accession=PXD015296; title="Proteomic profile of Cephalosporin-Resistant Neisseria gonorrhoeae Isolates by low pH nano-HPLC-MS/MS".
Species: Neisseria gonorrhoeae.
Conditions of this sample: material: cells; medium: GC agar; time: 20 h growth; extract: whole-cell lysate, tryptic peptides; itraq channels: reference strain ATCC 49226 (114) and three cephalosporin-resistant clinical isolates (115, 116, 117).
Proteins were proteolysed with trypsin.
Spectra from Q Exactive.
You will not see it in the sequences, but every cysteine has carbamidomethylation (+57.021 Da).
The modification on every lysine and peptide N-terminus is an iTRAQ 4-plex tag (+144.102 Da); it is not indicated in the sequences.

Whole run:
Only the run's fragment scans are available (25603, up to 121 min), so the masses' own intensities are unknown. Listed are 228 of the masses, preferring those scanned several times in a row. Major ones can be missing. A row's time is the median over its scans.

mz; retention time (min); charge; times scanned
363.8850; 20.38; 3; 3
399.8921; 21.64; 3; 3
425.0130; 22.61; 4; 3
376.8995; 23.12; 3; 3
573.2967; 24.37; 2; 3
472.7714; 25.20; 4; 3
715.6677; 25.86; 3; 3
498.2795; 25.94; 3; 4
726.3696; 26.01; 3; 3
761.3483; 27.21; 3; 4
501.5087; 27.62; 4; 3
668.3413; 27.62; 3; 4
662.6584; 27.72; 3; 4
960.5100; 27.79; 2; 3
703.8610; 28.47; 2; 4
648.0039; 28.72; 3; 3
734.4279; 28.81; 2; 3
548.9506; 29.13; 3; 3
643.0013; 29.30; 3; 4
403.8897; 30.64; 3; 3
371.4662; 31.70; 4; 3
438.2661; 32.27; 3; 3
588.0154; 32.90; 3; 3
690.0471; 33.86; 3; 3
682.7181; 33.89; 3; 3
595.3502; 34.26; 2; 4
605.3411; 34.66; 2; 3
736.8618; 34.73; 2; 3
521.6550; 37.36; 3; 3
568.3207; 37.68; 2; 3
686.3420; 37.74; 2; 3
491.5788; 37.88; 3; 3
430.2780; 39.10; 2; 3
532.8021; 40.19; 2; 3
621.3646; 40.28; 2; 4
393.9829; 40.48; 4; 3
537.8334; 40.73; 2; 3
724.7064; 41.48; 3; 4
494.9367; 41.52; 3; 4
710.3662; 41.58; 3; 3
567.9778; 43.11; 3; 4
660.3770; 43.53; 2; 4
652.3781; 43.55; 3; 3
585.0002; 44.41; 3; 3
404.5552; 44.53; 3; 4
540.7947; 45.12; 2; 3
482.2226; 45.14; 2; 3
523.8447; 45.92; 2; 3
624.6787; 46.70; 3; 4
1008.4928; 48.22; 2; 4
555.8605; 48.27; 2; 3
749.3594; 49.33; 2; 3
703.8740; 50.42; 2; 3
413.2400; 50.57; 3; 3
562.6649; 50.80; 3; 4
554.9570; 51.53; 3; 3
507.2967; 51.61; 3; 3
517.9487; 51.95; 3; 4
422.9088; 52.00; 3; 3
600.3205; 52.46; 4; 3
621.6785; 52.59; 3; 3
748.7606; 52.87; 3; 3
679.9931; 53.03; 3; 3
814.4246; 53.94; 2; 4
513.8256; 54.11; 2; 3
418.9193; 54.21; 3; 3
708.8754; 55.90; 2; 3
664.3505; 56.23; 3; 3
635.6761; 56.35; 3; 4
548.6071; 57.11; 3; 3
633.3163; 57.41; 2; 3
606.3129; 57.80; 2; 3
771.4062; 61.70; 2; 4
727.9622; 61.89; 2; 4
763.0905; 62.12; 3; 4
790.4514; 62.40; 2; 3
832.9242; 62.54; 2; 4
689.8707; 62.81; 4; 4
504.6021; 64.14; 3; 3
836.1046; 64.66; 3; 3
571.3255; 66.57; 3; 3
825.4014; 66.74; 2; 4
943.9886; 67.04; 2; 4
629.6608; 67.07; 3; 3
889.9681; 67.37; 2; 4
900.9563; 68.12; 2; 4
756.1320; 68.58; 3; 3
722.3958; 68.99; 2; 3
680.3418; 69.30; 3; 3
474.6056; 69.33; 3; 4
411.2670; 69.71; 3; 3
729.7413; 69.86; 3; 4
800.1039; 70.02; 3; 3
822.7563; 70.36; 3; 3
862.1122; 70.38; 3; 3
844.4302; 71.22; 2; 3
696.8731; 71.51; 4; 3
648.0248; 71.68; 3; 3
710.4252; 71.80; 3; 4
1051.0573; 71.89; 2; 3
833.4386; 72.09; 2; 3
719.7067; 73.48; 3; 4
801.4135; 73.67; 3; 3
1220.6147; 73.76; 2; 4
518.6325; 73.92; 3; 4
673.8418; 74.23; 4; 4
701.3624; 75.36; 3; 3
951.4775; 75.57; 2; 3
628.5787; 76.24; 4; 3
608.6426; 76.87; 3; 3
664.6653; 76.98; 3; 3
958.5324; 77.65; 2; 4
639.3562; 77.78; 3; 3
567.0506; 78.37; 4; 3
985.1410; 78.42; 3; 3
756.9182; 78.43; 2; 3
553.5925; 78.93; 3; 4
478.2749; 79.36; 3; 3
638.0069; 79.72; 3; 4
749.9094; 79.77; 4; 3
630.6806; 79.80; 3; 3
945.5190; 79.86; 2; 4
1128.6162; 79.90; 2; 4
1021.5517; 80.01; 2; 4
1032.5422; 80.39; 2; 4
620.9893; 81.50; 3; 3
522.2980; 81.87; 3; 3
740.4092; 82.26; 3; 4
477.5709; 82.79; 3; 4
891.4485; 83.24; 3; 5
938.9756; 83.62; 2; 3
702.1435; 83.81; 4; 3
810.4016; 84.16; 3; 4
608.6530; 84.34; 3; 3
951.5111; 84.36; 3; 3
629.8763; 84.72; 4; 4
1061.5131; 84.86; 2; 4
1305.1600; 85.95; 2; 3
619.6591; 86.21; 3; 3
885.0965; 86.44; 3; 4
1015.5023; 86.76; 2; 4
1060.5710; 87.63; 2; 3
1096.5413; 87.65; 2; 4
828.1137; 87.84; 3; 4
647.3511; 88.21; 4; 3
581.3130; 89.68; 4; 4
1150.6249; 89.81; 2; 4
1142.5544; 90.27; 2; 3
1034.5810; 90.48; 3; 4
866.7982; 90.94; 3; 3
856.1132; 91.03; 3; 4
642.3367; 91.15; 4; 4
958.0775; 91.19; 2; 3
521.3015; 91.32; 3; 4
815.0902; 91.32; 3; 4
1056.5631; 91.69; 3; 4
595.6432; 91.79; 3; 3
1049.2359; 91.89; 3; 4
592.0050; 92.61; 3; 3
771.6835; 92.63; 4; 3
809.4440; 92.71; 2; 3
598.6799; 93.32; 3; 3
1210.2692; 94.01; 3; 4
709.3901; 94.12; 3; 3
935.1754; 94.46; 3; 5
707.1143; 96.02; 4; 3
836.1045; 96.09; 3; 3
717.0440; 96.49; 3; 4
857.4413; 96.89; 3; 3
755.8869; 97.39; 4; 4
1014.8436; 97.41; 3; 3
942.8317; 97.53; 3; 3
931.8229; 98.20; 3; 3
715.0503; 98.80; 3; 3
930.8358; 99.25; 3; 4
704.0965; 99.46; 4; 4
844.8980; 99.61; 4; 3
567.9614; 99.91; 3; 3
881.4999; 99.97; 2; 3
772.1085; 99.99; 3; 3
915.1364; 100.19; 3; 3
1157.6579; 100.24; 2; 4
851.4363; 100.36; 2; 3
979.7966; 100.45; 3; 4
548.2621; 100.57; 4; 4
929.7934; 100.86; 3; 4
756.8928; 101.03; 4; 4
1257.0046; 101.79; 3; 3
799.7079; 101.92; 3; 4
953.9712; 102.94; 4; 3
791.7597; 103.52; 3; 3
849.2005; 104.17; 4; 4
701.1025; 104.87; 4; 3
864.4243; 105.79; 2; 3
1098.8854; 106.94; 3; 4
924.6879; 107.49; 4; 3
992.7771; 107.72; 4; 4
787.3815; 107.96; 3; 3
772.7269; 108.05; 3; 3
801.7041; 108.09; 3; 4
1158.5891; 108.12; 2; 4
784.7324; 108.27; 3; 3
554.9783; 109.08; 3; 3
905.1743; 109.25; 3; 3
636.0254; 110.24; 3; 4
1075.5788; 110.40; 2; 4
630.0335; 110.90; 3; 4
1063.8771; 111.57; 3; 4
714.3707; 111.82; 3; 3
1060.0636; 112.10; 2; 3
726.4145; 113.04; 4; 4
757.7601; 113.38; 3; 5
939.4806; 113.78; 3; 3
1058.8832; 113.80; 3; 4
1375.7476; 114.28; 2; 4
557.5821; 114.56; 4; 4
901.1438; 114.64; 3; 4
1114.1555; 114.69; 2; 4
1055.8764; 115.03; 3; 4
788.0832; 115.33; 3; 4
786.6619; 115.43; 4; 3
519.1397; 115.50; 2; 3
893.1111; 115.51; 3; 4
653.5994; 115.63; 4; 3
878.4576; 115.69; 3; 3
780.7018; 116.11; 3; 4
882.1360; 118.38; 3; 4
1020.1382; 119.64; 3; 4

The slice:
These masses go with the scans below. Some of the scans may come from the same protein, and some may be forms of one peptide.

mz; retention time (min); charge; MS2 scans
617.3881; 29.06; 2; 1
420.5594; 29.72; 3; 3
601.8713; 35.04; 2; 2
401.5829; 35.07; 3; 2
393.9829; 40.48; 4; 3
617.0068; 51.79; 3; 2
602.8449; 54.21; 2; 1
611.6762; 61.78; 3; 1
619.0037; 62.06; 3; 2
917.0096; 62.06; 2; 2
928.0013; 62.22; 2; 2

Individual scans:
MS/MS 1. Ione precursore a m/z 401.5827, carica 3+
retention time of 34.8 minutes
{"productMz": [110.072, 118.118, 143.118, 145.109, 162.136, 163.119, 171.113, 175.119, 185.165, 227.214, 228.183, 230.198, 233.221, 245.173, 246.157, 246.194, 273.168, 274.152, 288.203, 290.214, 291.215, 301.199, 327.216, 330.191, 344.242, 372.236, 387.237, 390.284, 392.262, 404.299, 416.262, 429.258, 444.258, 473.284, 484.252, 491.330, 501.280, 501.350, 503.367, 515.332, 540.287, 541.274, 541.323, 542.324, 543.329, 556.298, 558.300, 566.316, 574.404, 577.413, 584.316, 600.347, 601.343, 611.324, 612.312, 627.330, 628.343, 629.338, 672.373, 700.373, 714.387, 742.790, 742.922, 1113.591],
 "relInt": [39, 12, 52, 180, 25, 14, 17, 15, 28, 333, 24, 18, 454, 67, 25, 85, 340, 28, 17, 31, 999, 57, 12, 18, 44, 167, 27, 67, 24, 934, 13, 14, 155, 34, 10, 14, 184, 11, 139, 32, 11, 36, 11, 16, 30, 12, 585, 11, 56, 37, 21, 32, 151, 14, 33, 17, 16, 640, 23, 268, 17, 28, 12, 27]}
Assigned peaks:
| m/z | ion |
|---|---|
| 291.215 | y1 |
| 404.299 | y2 |
| 503.367 | y3 |
| 574.404 | y4 |
| 273.168 | b1 |
| 372.236 | b2 |
| 501.280 | b3 |
| 558.300 | b4 |
| 629.338 | b5 |
| 700.373 | b6 |
| 484.252 | b3-NH3 |
| 540.287 | b4-H2O |
| 541.274 | b4-NH3 |
| 611.324 | b5-H2O |
| 612.312 | b5-NH3 |
| 245.173 | a1 |
| 344.242 | a2 |
| 473.284 | a3 |
| 601.343 | a5 |
| 143.118 | int. AV-CO |
| 171.113 | int. AV |
| 145.109 | tag ion |
Candidate sequences:
1. QVEGAAVLK [almost certain, 99%]
Protein: Solute-binding periplasmic protein (thiB, A0AB74EI02)
Probable second peptide in the scan: ELGVGNTVK (3+), giving b2 387.237, y2 390.284, b3 444.258, y3 491.330, b4 543.329, b5 600.347, b6 714.387

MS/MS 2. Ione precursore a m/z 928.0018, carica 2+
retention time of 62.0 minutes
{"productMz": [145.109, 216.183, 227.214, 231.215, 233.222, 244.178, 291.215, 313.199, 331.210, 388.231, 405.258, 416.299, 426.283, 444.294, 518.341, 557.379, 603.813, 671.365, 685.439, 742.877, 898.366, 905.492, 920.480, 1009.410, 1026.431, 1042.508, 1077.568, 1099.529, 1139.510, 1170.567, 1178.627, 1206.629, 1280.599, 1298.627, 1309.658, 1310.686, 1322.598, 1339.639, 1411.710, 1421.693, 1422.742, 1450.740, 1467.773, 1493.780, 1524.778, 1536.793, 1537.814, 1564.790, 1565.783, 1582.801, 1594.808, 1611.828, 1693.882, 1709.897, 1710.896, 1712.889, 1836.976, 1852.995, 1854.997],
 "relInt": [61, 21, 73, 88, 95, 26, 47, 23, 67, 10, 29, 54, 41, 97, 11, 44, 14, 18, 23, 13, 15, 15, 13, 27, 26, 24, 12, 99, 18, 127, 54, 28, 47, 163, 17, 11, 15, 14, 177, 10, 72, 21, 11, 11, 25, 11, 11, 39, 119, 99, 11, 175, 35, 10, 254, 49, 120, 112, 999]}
Assigned peaks:
| m/z | ion |
|---|---|
| 291.215 | y1 |
| 405.258 | y2 |
| 518.341 | y3 |
| 1042.508 | y8 |
| 1099.529 | y9 |
| 1170.567 | y10 |
| 1298.627 | y11 |
| 1411.710 | y12 |
| 1611.828 | y14 |
| 244.178 | b1 |
| 331.210 | b2 |
| 444.294 | b3 |
| 557.379 | b4 |
| 685.439 | b5 |
| 1206.629 | b11 |
| 1450.740 | b13 |
| 1564.790 | b14 |
| 388.231 | y2-NH3 |
| 1594.808 | y14-NH3 |
| 313.199 | b2-H2O |
| 426.283 | b3-H2O |
| 216.183 | a1 |
| 416.299 | a3 |
| 1178.627 | a11 |
| 1422.742 | a13 |
| 1536.793 | a14 |
| 1854.997 | parent |
| 145.109 | tag ion |
Candidate sequences:
1. VSIIQAGGANEMLNK with a sodium ion in place of a proton (+21.982 Da) (unlocalised) [highly likely, 90%]
Protein: Solute-binding periplasmic protein (thiB, A0AB74EI02)

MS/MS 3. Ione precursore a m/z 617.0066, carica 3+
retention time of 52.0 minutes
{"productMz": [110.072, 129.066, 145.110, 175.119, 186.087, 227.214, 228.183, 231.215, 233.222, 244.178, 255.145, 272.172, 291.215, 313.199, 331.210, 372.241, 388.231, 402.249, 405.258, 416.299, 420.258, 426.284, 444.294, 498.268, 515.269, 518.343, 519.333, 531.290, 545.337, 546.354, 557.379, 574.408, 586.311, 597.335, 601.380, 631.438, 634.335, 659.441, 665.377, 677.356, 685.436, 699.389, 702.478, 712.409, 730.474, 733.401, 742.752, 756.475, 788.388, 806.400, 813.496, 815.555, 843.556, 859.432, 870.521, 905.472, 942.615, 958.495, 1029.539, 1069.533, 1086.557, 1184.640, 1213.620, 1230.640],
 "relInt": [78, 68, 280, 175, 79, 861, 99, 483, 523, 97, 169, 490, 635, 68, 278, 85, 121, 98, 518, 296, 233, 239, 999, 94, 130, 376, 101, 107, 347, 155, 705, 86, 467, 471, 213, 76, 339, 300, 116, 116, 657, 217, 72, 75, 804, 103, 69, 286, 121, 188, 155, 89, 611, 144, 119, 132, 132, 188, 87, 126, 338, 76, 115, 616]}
Compared with scan 2, the neutral mass is about 5.99 Da lighter. Shared peaks include scan 2's b1, b2, b3, b4, b5, y1, y2 and y3.
Assigned peaks:
| m/z | ion |
|---|---|
| 291.215 | y1 |
| 405.258 | y2 |
| 518.343 | y3 |
| 665.377 | y4 |
| 244.178 | b1 |
| 331.210 | b2 |
| 444.294 | b3 |
| 557.379 | b4 |
| 685.436 | b5 |
| 756.475 | b6 |
| 813.496 | b7 |
| 870.521 | b8 |
| 1184.640 | b11 |
| 388.231 | y2-NH3 |
| 601.380 | y4-CH4SO |
| 1029.539 | y9-CH4SO |
| 313.199 | b2-H2O |
| 426.284 | b3-H2O |
| 416.299 | a3 |
| 186.087 | int. AGG |
| 145.110 | tag ion |
Candidate sequences:
1. VSIIQAGGANEM(+15.99)LNK [almost certain, 99%]
Protein: Solute-binding periplasmic protein (thiB, A0AB74EI02)

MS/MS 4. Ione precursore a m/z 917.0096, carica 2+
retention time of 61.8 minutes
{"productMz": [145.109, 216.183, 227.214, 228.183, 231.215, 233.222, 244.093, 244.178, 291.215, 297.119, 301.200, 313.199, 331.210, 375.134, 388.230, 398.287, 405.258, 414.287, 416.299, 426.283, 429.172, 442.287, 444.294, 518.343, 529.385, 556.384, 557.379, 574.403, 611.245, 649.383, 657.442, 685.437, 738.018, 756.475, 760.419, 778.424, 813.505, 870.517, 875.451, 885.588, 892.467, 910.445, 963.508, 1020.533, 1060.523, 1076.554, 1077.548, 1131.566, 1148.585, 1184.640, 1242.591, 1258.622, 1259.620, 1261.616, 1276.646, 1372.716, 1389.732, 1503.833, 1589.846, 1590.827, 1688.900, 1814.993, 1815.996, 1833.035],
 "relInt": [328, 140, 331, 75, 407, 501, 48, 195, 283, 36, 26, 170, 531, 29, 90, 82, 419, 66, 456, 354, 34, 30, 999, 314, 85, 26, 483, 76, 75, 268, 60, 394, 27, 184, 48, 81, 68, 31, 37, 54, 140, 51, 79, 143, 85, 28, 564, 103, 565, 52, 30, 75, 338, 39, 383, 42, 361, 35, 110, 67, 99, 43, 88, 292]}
Against scan 3, the neutral mass is about 15.99 Da lighter. Recurring here: that scan's b4, b5, b6, b8, b11, y1, y2 and y3. Moved by the same mass: scan 3's y4 to 649.383.
Assigned peaks:
| m/z | ion |
|---|---|
| 291.215 | y1 |
| 405.258 | y2 |
| 518.343 | y3 |
| 649.383 | y4 |
| 778.424 | y5 |
| 892.467 | y6 |
| 963.508 | y7 |
| 1020.533 | y8 |
| 1077.548 | y9 |
| 1148.585 | y10 |
| 1276.646 | y11 |
| 1389.732 | y12 |
| 1589.846 | y14 |
| 244.178 | b1 |
| 331.210 | b2 |
| 444.294 | b3 |
| 557.379 | b4 |
| 685.437 | b5 |
| 756.475 | b6 |
| 870.517 | b8 |
| 1184.640 | b11 |
| 388.230 | y2-NH3 |
| 760.419 | y5-H2O |
| 875.451 | y6-NH3 |
| 1060.523 | y9-NH3 |
| 1131.566 | y10-NH3 |
| 1259.620 | y11-NH3 |
| 313.199 | b2-H2O |
| 426.283 | b3-H2O |
| 216.183 | a1 |
| 416.299 | a3 |
| 529.385 | a4 |
| 657.442 | a5 |
| 244.093 | int. NE |
| 375.134 | int. NEM |
| 145.109 | tag ion |
Candidate sequences:
1. VSIIQAGGANEMLNK [almost certain, 99%]
Protein: Solute-binding periplasmic protein (thiB, A0AB74EI02)

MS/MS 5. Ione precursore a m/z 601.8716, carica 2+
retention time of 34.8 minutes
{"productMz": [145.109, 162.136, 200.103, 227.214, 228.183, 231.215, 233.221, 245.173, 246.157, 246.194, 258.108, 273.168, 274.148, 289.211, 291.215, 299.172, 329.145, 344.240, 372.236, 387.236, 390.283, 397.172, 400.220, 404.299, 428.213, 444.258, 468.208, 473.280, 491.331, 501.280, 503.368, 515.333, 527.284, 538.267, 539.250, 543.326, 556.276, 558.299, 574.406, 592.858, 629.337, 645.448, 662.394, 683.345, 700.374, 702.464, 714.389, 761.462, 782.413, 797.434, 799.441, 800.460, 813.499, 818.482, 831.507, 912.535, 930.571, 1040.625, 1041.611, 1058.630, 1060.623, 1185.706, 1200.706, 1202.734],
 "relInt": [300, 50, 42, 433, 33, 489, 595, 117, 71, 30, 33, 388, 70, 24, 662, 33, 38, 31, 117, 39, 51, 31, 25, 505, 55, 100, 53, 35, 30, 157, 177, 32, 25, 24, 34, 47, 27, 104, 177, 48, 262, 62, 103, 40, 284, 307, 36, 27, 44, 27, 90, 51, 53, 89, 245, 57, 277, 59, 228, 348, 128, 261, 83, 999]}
Same neutral mass as scan 1, at another charge and at about the same time. Recurring here: scan 1's b3, b4, b5, b6, y1, y2, y3 and y4.
Assigned peaks:
| m/z | ion |
|---|---|
| 291.215 | y1 |
| 404.299 | y2 |
| 503.368 | y3 |
| 574.406 | y4 |
| 645.448 | y5 |
| 702.464 | y6 |
| 831.507 | y7 |
| 930.571 | y8 |
| 273.168 | b1 |
| 372.236 | b2 |
| 501.280 | b3 |
| 558.299 | b4 |
| 629.337 | b5 |
| 700.374 | b6 |
| 799.441 | b7 |
| 912.535 | b8 |
| 813.499 | y7-H2O |
| 683.345 | b6-NH3 |
| 782.413 | b7-NH3 |
| 245.173 | a1 |
| 344.240 | a2 |
| 473.280 | a3 |
| 1202.734 | parent |
| 200.103 | int. GAA |
| 258.108 | int. EGA |
| 299.172 | int. GAAV |
| 329.145 | int. EGAA |
| 145.109 | tag ion |
Candidate sequences:
1. QVEGAAVLK [almost certain, 99%]
Protein: Solute-binding periplasmic protein (thiB, A0AB74EI02)
Probable second peptide in the scan: ELGVGNTVK (2+), giving b2 387.236, y2 390.283, b3 444.258, y3 491.331, b4 543.326, y5 662.394, b6 714.389, y6 761.462, y7 818.482

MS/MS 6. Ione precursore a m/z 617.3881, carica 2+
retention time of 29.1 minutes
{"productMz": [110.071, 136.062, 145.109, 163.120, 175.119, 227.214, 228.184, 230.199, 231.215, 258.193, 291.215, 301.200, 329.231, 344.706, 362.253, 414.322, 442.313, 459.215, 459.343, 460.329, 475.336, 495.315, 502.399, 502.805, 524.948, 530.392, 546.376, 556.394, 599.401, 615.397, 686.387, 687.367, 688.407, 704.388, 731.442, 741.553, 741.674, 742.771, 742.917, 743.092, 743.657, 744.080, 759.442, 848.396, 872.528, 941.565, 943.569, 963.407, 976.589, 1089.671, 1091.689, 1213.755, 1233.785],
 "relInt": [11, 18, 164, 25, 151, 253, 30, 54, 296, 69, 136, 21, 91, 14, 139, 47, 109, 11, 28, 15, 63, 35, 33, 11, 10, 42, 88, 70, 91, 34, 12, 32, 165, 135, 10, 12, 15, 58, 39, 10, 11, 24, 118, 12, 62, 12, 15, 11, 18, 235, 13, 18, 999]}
Assigned peaks:
| m/z | ion |
|---|---|
| 291.215 | y1 |
| 362.253 | y2 |
| 475.336 | y3 |
| 759.442 | b4 |
| 872.528 | b5 |
| 943.569 | b6 |
| 145.109 | tag ion |
Candidate sequences:
1. MNPKIAK [less likely, 35%]
Protein: Prepilin-type N-terminal cleavage/methylation domain-containing protein (E8M63_00070, A0AAQ1E446), if the peptide is right

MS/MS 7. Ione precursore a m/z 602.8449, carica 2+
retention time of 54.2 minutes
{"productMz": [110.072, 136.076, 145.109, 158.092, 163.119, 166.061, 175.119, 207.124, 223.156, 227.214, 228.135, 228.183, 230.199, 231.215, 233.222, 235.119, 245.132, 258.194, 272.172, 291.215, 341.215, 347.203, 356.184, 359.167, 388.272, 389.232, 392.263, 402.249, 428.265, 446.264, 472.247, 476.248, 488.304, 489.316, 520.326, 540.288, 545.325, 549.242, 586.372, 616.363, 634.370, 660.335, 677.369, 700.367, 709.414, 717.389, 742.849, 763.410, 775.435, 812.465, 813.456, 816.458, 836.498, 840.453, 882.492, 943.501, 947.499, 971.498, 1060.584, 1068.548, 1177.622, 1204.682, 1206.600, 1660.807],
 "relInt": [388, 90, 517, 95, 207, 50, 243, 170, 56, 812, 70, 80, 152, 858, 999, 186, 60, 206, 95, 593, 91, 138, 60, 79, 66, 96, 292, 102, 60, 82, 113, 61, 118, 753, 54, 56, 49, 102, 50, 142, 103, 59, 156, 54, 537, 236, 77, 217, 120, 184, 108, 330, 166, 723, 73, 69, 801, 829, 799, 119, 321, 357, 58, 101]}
Assigned peaks:
| m/z | ion |
|---|---|
| 175.119 | y1 |
| 347.203 | y3 |
| 476.248 | y4 |
| 717.389 | y6 |
| 816.458 | y7 |
| 947.499 | y8 |
| 258.194 | b1 |
| 389.232 | b2 |
| 488.304 | b3 |
| 616.363 | b4 |
| 158.092 | y1-NH3 |
| 700.367 | y6-NH3 |
| 230.199 | a1 |
| 1204.682 | parent |
| 145.109 | tag ion |
Candidate sequences:
1. IMVQIETAR [almost certain, 99%]
Protein: Heme chaperone HemW (hemN_4, A0A378VZT2)
Probable second peptide in the scan: YKEMMPHIPTK (3+), giving y1 291.215, y2 392.263, y3 489.316, b3 709.414, b4 840.453, b5 971.498, b6 1068.548

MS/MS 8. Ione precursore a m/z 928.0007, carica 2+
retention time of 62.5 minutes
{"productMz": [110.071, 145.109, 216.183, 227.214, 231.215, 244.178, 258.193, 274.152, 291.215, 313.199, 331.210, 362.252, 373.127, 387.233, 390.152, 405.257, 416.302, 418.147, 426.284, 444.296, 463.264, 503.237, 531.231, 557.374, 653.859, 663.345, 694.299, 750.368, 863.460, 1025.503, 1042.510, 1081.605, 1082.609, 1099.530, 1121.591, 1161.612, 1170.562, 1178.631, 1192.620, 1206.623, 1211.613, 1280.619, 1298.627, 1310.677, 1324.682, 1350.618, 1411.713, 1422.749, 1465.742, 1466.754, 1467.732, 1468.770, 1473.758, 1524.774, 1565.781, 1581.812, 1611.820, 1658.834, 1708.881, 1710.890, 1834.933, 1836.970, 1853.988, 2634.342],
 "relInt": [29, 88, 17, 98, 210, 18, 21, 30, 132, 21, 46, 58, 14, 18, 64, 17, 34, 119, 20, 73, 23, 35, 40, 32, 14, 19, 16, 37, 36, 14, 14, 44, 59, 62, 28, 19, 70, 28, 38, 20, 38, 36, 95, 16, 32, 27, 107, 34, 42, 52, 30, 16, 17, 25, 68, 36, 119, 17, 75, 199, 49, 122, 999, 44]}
The same precursor as scan 2. Recurring here: scan 2's y1, y2, y8, y9, y10, y11, y12 and y14.
Assigned peaks:
| m/z | ion |
|---|---|
| 291.215 | y1 |
| 405.257 | y2 |
| 1042.510 | y8 |
| 1099.530 | y9 |
| 1170.562 | y10 |
| 1298.627 | y11 |
| 1411.713 | y12 |
| 1611.820 | y14 |
| 244.178 | b1 |
| 331.210 | b2 |
| 444.296 | b3 |
| 557.374 | b4 |
| 1206.623 | b11 |
| 1280.619 | y11-H2O |
| 313.199 | b2-H2O |
| 426.284 | b3-H2O |
| 216.183 | a1 |
| 416.302 | a3 |
| 1178.631 | a11 |
| 145.109 | tag ion |
Candidate sequences:
1. VSIIQAGGANEMLNK with a sodium ion in place of a proton (+21.982 Da); the site is not settled [highly likely, 90%]
Protein: Solute-binding periplasmic protein (thiB, A0AB74EI02)

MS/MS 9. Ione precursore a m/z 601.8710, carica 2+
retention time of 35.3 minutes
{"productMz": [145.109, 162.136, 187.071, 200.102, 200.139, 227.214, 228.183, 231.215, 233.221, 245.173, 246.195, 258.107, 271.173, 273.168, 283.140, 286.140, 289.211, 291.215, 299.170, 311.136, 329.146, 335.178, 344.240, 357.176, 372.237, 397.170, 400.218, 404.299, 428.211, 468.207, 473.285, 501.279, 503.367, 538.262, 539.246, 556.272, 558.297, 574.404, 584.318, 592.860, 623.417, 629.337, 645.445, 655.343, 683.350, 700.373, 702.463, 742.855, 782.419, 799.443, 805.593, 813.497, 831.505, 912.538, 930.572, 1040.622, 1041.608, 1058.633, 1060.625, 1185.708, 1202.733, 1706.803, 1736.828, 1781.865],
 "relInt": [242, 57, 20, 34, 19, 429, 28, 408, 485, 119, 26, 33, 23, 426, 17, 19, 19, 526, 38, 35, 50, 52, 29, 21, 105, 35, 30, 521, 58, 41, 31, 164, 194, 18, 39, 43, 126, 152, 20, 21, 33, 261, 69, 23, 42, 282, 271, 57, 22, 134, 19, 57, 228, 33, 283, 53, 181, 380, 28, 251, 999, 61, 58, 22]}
Same neutral mass as scan 1, at another charge and at about the same time. Recurring here: that scan's b3, b4, b5, b6, y1, y2, y3 and y4.
Assigned peaks:
| m/z | ion |
|---|---|
| 291.215 | y1 |
| 404.299 | y2 |
| 503.367 | y3 |
| 574.404 | y4 |
| 645.445 | y5 |
| 702.463 | y6 |
| 831.505 | y7 |
| 930.572 | y8 |
| 273.168 | b1 |
| 372.237 | b2 |
| 501.279 | b3 |
| 558.297 | b4 |
| 629.337 | b5 |
| 700.373 | b6 |
| 799.443 | b7 |
| 813.497 | y7-H2O |
| 683.350 | b6-NH3 |
| 782.419 | b7-NH3 |
| 245.173 | a1 |
| 344.240 | a2 |
| 473.285 | a3 |
| 592.860 | parent-H2O^2+ |
| 1202.733 | parent |
| 187.071 | int. EG |
| 200.102 | int. GAA |
| 258.107 | int. EGA |
| 286.140 | int. VEG |
| 299.170 | int. GAAV |
| 329.146 | int. EGAA |
| 357.176 | int. VEGA |
| 145.109 | tag ion |
Candidate sequences:
1. QVEGAAVLK [almost certain, 99%]
Protein: Solute-binding periplasmic protein (thiB, A0AB74EI02)

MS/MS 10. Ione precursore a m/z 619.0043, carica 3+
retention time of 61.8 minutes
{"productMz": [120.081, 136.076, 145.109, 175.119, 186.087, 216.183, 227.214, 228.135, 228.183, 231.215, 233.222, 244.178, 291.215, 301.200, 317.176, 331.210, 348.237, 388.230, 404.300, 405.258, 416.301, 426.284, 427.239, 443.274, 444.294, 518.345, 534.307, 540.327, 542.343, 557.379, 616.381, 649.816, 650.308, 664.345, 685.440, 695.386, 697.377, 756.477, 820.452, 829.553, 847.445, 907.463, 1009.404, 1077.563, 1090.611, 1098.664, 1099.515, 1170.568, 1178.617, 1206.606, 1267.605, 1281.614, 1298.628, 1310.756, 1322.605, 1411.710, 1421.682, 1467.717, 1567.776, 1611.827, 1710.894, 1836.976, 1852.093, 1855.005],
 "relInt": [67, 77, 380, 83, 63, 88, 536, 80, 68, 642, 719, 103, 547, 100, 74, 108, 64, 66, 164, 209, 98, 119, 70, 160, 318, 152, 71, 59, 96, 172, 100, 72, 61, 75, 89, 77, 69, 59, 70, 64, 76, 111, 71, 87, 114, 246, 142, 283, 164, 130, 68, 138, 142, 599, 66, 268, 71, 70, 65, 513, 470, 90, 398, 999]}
The same neutral mass as scan 2, in a different charge state and at about the same time. Shared peaks include that scan's b5, y1, y2, y3, y10, y11, y12 and y14.
Assigned peaks:
| m/z | ion |
|---|---|
| 291.215 | y1 |
| 405.258 | y2 |
| 518.345 | y3 |
| 1170.568 | y10 |
| 1298.628 | y11 |
| 649.816 | y11^2+ |
| 1411.710 | y12 |
| 1611.827 | y14 |
| 244.178 | b1 |
| 331.210 | b2 |
| 444.294 | b3 |
| 557.379 | b4 |
| 685.440 | b5 |
| 756.477 | b6 |
| 388.230 | y2-NH3 |
| 426.284 | b3-H2O |
| 216.183 | a1 |
| 416.301 | a3 |
| 1855.005 | parent |
| 186.087 | int. AGG |
| 145.109 | tag ion |
Candidate sequences:
1. VSIIQAGGANEMLNK with a sodium ion in place of a proton (+21.982 Da) (unlocalised) [highly likely, 90%]
Protein: Solute-binding periplasmic protein (thiB, A0AB74EI02)

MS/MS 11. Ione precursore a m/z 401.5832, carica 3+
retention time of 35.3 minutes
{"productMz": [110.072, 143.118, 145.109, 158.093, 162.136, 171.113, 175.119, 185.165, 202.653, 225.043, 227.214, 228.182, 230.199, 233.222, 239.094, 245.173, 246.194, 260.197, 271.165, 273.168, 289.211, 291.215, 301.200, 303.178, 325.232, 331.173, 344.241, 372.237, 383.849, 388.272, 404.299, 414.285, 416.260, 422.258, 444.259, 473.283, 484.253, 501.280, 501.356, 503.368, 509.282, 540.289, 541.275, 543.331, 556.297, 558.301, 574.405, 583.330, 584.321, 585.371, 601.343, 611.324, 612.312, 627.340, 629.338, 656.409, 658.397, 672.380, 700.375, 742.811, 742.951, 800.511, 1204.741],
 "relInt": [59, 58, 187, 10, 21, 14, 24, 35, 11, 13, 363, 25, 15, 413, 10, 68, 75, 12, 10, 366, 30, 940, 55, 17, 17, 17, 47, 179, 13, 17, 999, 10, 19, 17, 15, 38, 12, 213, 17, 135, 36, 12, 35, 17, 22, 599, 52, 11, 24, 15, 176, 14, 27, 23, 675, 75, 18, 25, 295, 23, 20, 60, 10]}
The same neutral mass as scan 9, at another charge and at about the same time. The peaks in common include that scan's b3, b4, b5, b6, y1, y2, y3 and y4.
Assigned peaks:
| m/z | ion |
|---|---|
| 291.215 | y1 |
| 404.299 | y2 |
| 202.653 | y2^2+ |
| 503.368 | y3 |
| 574.405 | y4 |
| 416.260 | y7^2+ |
| 273.168 | b1 |
| 372.237 | b2 |
| 501.280 | b3 |
| 558.301 | b4 |
| 629.338 | b5 |
| 700.375 | b6 |
| 484.253 | b3-NH3 |
| 540.289 | b4-H2O |
| 541.275 | b4-NH3 |
| 611.324 | b5-H2O |
| 612.312 | b5-NH3 |
| 245.173 | a1 |
| 344.241 | a2 |
| 473.283 | a3 |
| 601.343 | a5 |
| 672.380 | a6 |
| 143.118 | int. AV-CO |
| 171.113 | int. AV |
| 145.109 | tag ion |
Candidate sequences:
1. QVEGAAVLK [almost certain, 99%]
Protein: Solute-binding periplasmic protein (thiB, A0AB74EI02)

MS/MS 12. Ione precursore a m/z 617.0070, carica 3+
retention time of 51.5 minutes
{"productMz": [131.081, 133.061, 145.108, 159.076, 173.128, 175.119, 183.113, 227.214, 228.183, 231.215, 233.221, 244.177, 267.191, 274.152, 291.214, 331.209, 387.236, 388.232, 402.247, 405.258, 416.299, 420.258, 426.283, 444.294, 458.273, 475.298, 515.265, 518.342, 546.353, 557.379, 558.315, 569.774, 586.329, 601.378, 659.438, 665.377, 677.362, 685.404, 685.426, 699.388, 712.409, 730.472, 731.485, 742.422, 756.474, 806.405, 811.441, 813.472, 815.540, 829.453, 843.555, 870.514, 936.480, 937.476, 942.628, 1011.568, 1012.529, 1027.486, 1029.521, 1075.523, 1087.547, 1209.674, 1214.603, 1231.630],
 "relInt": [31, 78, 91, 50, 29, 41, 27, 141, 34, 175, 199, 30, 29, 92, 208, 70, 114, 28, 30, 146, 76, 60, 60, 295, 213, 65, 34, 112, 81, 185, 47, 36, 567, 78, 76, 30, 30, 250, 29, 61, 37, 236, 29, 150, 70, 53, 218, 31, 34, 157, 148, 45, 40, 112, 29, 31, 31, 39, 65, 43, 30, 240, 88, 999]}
Same precursor as scan 3. Recurring here: scan 3's b3, b4, b6, b8, y1, y2, y3 and y4.
Assigned peaks:
| m/z | ion |
|---|---|
| 291.214 | y1 |
| 405.258 | y2 |
| 518.342 | y3 |
| 665.377 | y4 |
| 244.177 | b1 |
| 331.209 | b2 |
| 444.294 | b3 |
| 557.379 | b4 |
| 756.474 | b6 |
| 870.514 | b8 |
| 388.232 | y2-NH3 |
| 601.378 | y4-CH4SO |
| 1075.523 | y9-H2O |
| 426.283 | b3-H2O |
| 416.299 | a3 |
| 145.108 | tag ion |
Candidate sequences:
1. VSIIQAGGANEM(+15.99)LNK [almost certain, 99%]
Protein: Solute-binding periplasmic protein (thiB, A0AB74EI02)

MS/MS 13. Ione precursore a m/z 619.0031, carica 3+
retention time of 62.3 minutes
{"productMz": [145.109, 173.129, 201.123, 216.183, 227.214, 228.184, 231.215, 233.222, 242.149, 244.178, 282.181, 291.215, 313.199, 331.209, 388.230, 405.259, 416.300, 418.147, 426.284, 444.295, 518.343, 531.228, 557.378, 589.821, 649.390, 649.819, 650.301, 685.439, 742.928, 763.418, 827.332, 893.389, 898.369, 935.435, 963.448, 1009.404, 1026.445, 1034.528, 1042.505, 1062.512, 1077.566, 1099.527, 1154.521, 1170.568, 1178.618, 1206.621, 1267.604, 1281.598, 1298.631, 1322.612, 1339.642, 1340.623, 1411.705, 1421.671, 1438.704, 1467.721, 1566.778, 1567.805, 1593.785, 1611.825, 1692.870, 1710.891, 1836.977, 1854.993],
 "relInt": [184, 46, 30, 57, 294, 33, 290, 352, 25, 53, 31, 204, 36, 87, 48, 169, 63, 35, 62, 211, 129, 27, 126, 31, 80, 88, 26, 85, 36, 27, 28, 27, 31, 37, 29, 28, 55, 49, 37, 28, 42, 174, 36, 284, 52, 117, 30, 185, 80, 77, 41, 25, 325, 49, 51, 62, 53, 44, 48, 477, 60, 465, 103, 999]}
The same neutral mass as scan 8, in a different charge state and at about the same time. Recurring here: that scan's y1, y2, y8, y9, y10, y11, y12 and y14.
Assigned peaks:
| m/z | ion |
|---|---|
| 291.215 | y1 |
| 405.259 | y2 |
| 518.343 | y3 |
| 649.390 | y4 |
| 1042.505 | y8 |
| 1099.527 | y9 |
| 1170.568 | y10 |
| 1298.631 | y11 |
| 649.819 | y11^2+ |
| 1411.705 | y12 |
| 1611.825 | y14 |
| 244.178 | b1 |
| 331.209 | b2 |
| 444.295 | b3 |
| 557.378 | b4 |
| 685.439 | b5 |
| 1206.621 | b11 |
| 388.230 | y2-NH3 |
| 1281.598 | y11-NH3 |
| 313.199 | b2-H2O |
| 426.284 | b3-H2O |
| 216.183 | a1 |
| 416.300 | a3 |
| 1854.993 | parent |
| 173.129 | int. SI-CO |
| 201.123 | int. SI |
| 242.149 | int. IQ |
| 145.109 | tag ion |
Candidate sequences:
1. VSIIQAGGANEMLNK with a sodium ion in place of a proton (+21.982 Da); the site is not settled [highly likely, 90%]
Protein: Solute-binding periplasmic protein (thiB, A0AB74EI02)

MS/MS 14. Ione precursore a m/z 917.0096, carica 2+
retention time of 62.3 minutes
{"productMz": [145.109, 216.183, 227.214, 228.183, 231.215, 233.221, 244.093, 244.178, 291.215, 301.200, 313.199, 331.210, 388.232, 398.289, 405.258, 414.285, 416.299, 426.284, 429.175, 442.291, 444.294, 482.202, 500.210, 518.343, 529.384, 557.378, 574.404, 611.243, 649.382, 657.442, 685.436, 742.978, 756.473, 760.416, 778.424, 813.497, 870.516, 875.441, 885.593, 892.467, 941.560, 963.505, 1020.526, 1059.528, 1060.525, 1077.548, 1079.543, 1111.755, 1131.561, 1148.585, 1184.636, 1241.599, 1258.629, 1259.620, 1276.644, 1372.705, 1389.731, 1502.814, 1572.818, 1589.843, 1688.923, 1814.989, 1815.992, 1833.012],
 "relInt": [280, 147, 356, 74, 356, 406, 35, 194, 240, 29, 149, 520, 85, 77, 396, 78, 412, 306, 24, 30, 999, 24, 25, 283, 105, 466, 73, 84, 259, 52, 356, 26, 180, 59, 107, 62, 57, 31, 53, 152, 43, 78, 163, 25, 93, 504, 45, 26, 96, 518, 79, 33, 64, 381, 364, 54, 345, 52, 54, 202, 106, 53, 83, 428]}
The same precursor as scan 4. Recurring here: that scan's y6, y7, y8, y9, y10, y11, y12 and y14.
Assigned peaks:
| m/z | ion |
|---|---|
| 291.215 | y1 |
| 405.258 | y2 |
| 518.343 | y3 |
| 649.382 | y4 |
| 778.424 | y5 |
| 892.467 | y6 |
| 963.505 | y7 |
| 1020.526 | y8 |
| 1077.548 | y9 |
| 1148.585 | y10 |
| 1276.644 | y11 |
| 1389.731 | y12 |
| 1502.814 | y13 |
| 1589.843 | y14 |
| 244.178 | b1 |
| 331.210 | b2 |
| 444.294 | b3 |
| 557.378 | b4 |
| 685.436 | b5 |
| 756.473 | b6 |
| 813.497 | b7 |
| 870.516 | b8 |
| 941.560 | b9 |
| 1184.636 | b11 |
| 388.232 | y2-NH3 |
| 760.416 | y5-H2O |
| 875.441 | y6-NH3 |
| 1059.528 | y9-H2O |
| 1060.525 | y9-NH3 |
| 1131.561 | y10-NH3 |
| 1258.629 | y11-H2O |
| 1259.620 | y11-NH3 |
| 1372.705 | y12-NH3 |
| 1572.818 | y14-NH3 |
| 313.199 | b2-H2O |
| 426.284 | b3-H2O |
| 216.183 | a1 |
| 416.299 | a3 |
| 529.384 | a4 |
| 657.442 | a5 |
| 1833.012 | parent |
| 244.093 | int. NE |
| 145.109 | tag ion |
Candidate sequences:
1. VSIIQAGGANEMLNK [almost certain, 99%]
Protein: Solute-binding periplasmic protein (thiB, A0AB74EI02)

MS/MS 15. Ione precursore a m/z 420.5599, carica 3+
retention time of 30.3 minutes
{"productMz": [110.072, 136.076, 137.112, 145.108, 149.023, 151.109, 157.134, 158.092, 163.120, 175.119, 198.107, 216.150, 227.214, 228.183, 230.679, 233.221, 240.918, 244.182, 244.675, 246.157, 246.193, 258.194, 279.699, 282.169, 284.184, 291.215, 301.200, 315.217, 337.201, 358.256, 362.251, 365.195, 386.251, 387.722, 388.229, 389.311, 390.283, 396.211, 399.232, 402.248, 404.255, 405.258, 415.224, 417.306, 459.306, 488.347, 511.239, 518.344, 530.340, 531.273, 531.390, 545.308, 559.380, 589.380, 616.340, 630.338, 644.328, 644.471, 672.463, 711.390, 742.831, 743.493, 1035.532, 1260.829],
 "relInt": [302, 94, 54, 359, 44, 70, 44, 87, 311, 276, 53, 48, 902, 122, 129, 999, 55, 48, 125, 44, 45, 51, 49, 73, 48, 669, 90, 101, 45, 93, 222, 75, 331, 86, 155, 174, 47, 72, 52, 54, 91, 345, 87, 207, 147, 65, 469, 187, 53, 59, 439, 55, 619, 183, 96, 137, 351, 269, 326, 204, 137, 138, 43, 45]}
Assigned peaks:
| m/z | ion |
|---|---|
| 175.119 | y1 |
| 545.308 | y4 |
| 616.340 | y5 |
| 151.109 | b1^2+ |
| 644.328 | b4 |
| 158.092 | y1-NH3 |
| 399.232 | y3-NH3 |
| 415.224 | b2-NH3 |
| 404.255 | a2 |
| 630.338 | parent^2+ |
| 145.108 | tag ion |
Candidate sequences:
1. RMPDAEQIR [highly likely, 90%]
Protein: Hypoxanthine-guanine phosphoribosyltransferase (hpt, A0AB74EB82)
Probable second peptide in the scan: KAALALNK (3+), giving y1 291.215, y2 405.258, b2 488.347, y3 518.344, b3 559.380, y4 589.380, b4 672.463

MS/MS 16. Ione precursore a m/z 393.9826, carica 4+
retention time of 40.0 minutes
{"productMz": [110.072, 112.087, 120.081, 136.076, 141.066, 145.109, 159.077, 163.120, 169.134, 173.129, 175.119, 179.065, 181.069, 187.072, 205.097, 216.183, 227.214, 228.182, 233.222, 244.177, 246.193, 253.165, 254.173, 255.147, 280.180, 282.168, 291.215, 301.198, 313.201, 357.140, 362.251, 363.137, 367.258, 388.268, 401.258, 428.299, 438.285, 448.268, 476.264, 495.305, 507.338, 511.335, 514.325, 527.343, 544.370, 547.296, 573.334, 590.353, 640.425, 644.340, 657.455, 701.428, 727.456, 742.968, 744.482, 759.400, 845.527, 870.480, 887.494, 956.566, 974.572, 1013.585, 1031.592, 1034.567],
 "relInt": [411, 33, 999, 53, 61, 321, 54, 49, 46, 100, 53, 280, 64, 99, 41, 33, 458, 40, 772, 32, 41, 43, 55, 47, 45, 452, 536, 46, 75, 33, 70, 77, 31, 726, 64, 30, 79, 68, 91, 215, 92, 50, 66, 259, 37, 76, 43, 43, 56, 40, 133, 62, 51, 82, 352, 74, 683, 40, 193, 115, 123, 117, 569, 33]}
Assigned peaks:
| m/z | ion |
|---|---|
| 291.215 | y1 |
| 388.268 | y2 |
| 544.370 | y3 |
| 657.455 | y4 |
| 744.482 | y5 |
| 845.527 | y6 |
| 974.572 | y7 |
| 1031.592 | y8 |
| 282.168 | b1 |
| 527.343 | y3-NH3 |
| 640.425 | y4-NH3 |
| 727.456 | y5-NH3 |
| 956.566 | y7-H2O |
| 1013.585 | y8-H2O |
| 254.173 | a1 |
| 367.258 | a2 |
| 514.325 | a3 |
| 159.077 | int. GE-CO |
| 187.072 | int. GE |
| 205.097 | int. FG |
| 110.072 | imm H |
| 112.087 | imm R-NH3 |
| 120.081 | imm F |
| 145.109 | tag ion |
Candidate sequences:
1. HIFGETSIRPK [almost certain, 99%]
Protein: HPr kinase/phosphorylase (hprK, Q5F9S6)

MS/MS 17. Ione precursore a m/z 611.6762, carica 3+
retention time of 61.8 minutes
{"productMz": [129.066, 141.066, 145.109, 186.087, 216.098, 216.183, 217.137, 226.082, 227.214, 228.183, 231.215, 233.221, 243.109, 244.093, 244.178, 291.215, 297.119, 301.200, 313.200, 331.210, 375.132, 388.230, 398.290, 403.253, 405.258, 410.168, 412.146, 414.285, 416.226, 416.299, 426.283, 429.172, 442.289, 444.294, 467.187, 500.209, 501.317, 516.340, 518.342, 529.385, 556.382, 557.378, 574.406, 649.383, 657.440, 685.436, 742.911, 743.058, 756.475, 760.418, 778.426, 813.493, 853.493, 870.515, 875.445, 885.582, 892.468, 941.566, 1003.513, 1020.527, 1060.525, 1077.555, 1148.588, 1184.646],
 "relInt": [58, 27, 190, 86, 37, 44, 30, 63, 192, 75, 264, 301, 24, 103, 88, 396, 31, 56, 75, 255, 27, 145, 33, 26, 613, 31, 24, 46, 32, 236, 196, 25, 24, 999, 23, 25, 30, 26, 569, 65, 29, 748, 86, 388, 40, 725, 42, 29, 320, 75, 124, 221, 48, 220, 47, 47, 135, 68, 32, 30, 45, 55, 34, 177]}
The same neutral mass as scan 4, in a different charge state and at about the same time. Recurring here: scan 4's y2, y3, y4, y5, y6, y8, y9 and y10.
Assigned peaks:
| m/z | ion |
|---|---|
| 291.215 | y1 |
| 405.258 | y2 |
| 518.342 | y3 |
| 649.383 | y4 |
| 778.426 | y5 |
| 892.468 | y6 |
| 1020.527 | y8 |
| 1077.555 | y9 |
| 1148.588 | y10 |
| 244.178 | b1 |
| 331.210 | b2 |
| 444.294 | b3 |
| 557.378 | b4 |
| 685.436 | b5 |
| 756.475 | b6 |
| 813.493 | b7 |
| 870.515 | b8 |
| 1184.646 | b11 |
| 388.230 | y2-NH3 |
| 501.317 | y3-NH3 |
| 760.418 | y5-H2O |
| 875.445 | y6-NH3 |
| 1060.525 | y9-NH3 |
| 742.911 | y13-H2O^2+ |
| 313.200 | b2-H2O |
| 426.283 | b3-H2O |
| 853.493 | b8-NH3 |
| 216.183 | a1 |
| 416.299 | a3 |
| 529.385 | a4 |
| 657.440 | a5 |
| 129.066 | int. AG |
| 186.087 | int. AN |
| 216.098 | int. NE-CO |
| 226.082 | int. NE-H2O |
| 243.109 | int. GAN |
| 244.093 | int. NE |
| 375.132 | int. NEM |
| 145.109 | tag ion |
Candidate sequences:
1. VSIIQAGGANEMLNK [almost certain, 99%]
Protein: Solute-binding periplasmic protein (thiB, A0AB74EI02)

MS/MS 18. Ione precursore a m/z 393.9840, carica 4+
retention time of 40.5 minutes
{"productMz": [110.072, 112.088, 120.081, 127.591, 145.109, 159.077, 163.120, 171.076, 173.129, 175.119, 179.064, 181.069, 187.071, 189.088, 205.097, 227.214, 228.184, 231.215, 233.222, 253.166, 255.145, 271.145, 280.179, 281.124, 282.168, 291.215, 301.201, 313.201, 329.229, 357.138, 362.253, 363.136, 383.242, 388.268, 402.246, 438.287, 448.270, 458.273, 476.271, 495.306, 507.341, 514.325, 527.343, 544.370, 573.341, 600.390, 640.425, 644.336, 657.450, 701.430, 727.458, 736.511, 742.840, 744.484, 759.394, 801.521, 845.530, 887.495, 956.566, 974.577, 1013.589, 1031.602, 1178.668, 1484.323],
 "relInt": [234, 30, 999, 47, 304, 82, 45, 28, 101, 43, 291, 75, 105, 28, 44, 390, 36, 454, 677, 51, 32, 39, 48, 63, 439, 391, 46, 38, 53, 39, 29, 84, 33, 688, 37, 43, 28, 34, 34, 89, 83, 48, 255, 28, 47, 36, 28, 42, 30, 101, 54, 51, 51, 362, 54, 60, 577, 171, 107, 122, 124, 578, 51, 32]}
The same precursor as scan 16. The peaks in common include that scan's y1, y2, y3, y4, y5, y6, y7 and y8.
Assigned peaks:
| m/z | ion |
|---|---|
| 291.215 | y1 |
| 388.268 | y2 |
| 544.370 | y3 |
| 657.450 | y4 |
| 329.229 | y4^2+ |
| 744.484 | y5 |
| 845.530 | y6 |
| 974.577 | y7 |
| 1031.602 | y8 |
| 1178.668 | y9 |
| 282.168 | b1 |
| 527.343 | y3-NH3 |
| 640.425 | y4-NH3 |
| 727.458 | y5-NH3 |
| 956.566 | y7-H2O |
| 1013.589 | y8-H2O |
| 514.325 | a3 |
| 159.077 | int. GE-CO |
| 171.076 | int. TS-H2O |
| 187.071 | int. GE |
| 189.088 | int. TS |
| 205.097 | int. FG |
| 458.273 | int. TSIR |
| 110.072 | imm H |
| 112.088 | imm R-NH3 |
| 120.081 | imm F |
| 145.109 | tag ion |
Candidate sequences:
1. HIFGETSIRPK [almost certain, 99%]
Protein: HPr kinase/phosphorylase (hprK, Q5F9S6)

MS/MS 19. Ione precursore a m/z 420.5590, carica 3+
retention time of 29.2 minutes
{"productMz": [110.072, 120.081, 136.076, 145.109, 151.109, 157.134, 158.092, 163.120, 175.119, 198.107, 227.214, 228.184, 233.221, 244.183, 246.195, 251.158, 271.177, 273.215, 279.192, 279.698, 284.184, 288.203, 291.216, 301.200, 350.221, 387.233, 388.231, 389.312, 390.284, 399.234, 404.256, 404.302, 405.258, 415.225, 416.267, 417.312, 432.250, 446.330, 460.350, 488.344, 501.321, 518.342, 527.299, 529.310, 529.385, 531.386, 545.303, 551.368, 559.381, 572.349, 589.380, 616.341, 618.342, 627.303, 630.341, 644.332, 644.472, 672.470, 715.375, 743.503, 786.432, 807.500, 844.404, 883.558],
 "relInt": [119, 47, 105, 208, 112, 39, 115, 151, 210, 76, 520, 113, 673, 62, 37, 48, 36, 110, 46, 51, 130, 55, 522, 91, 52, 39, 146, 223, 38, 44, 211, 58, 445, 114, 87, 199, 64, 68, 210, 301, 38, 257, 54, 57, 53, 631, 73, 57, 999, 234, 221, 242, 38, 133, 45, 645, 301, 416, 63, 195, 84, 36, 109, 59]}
Same precursor as scan 15. The peaks in common include scan 15's b1^2+, b4, y1, y4 and y5.
Assigned peaks:
| m/z | ion |
|---|---|
| 175.119 | y1 |
| 288.203 | y2 |
| 416.267 | y3 |
| 545.303 | y4 |
| 616.341 | y5 |
| 151.109 | b1^2+ |
| 432.250 | b2 |
| 529.310 | b3 |
| 644.332 | b4 |
| 715.375 | b5 |
| 844.404 | b6 |
| 158.092 | y1-NH3 |
| 271.177 | y2-NH3 |
| 399.234 | y3-NH3 |
| 527.299 | y4-H2O |
| 415.225 | b2-NH3 |
| 627.303 | b4-NH3 |
| 273.215 | a1 |
| 404.256 | a2 |
| 630.341 | parent^2+ |
| 145.109 | tag ion |
Candidate sequences:
1. RMPDAEQIR [almost certain, 99%]
Protein: Hypoxanthine-guanine phosphoribosyltransferase (hpt, A0AB74EB82)
Probable second peptide in the scan: KAALALNK (3+), giving y1 291.216, y2 405.258, b2 488.344, y3 518.342, b3 559.381, y4 589.380, b4 672.470, b5 743.503

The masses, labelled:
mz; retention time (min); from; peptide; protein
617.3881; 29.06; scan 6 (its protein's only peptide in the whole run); MNPKIAK (only a guess); Prepilin-type N-terminal cleavage/methylation domain-containing protein (A0AAQ1E446), if the peptide is right (rests on one peptide)
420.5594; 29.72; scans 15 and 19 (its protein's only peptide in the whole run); RMPDAEQIR; hpt (rests on one peptide)
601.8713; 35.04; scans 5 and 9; QVEGAAVLK; thiB
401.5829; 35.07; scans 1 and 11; QVEGAAVLK; thiB
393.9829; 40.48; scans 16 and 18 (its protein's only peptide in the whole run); HIFGETSIRPK; hprK (rests on one peptide)
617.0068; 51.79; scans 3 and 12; VSIIQAGGANEM(+15.99)LNK; thiB
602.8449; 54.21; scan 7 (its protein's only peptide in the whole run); IMVQIETAR; Heme chaperone HemW (A0A378VZT2) (rests on one peptide)
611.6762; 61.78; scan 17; VSIIQAGGANEMLNK; thiB
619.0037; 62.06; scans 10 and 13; VSIIQAGGANEMLNK plus a sodium ion in place of a proton (+21.982 Da), site not determined; thiB
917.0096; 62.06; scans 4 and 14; VSIIQAGGANEMLNK; thiB
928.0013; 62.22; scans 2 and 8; VSIIQAGGANEMLNK, carrying a sodium ion in place of a proton (+21.982 Da) at an undetermined site; thiB

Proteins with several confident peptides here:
- Scans 1, 2, 3, 4, 5, 8, 9, 10, 11, 12, 13, 14 and 17: 2 peptides of Solute-binding periplasmic protein (thiB, A0AB74EI02). These scans cover residues 49-63 and 248-256 of its 333 residues.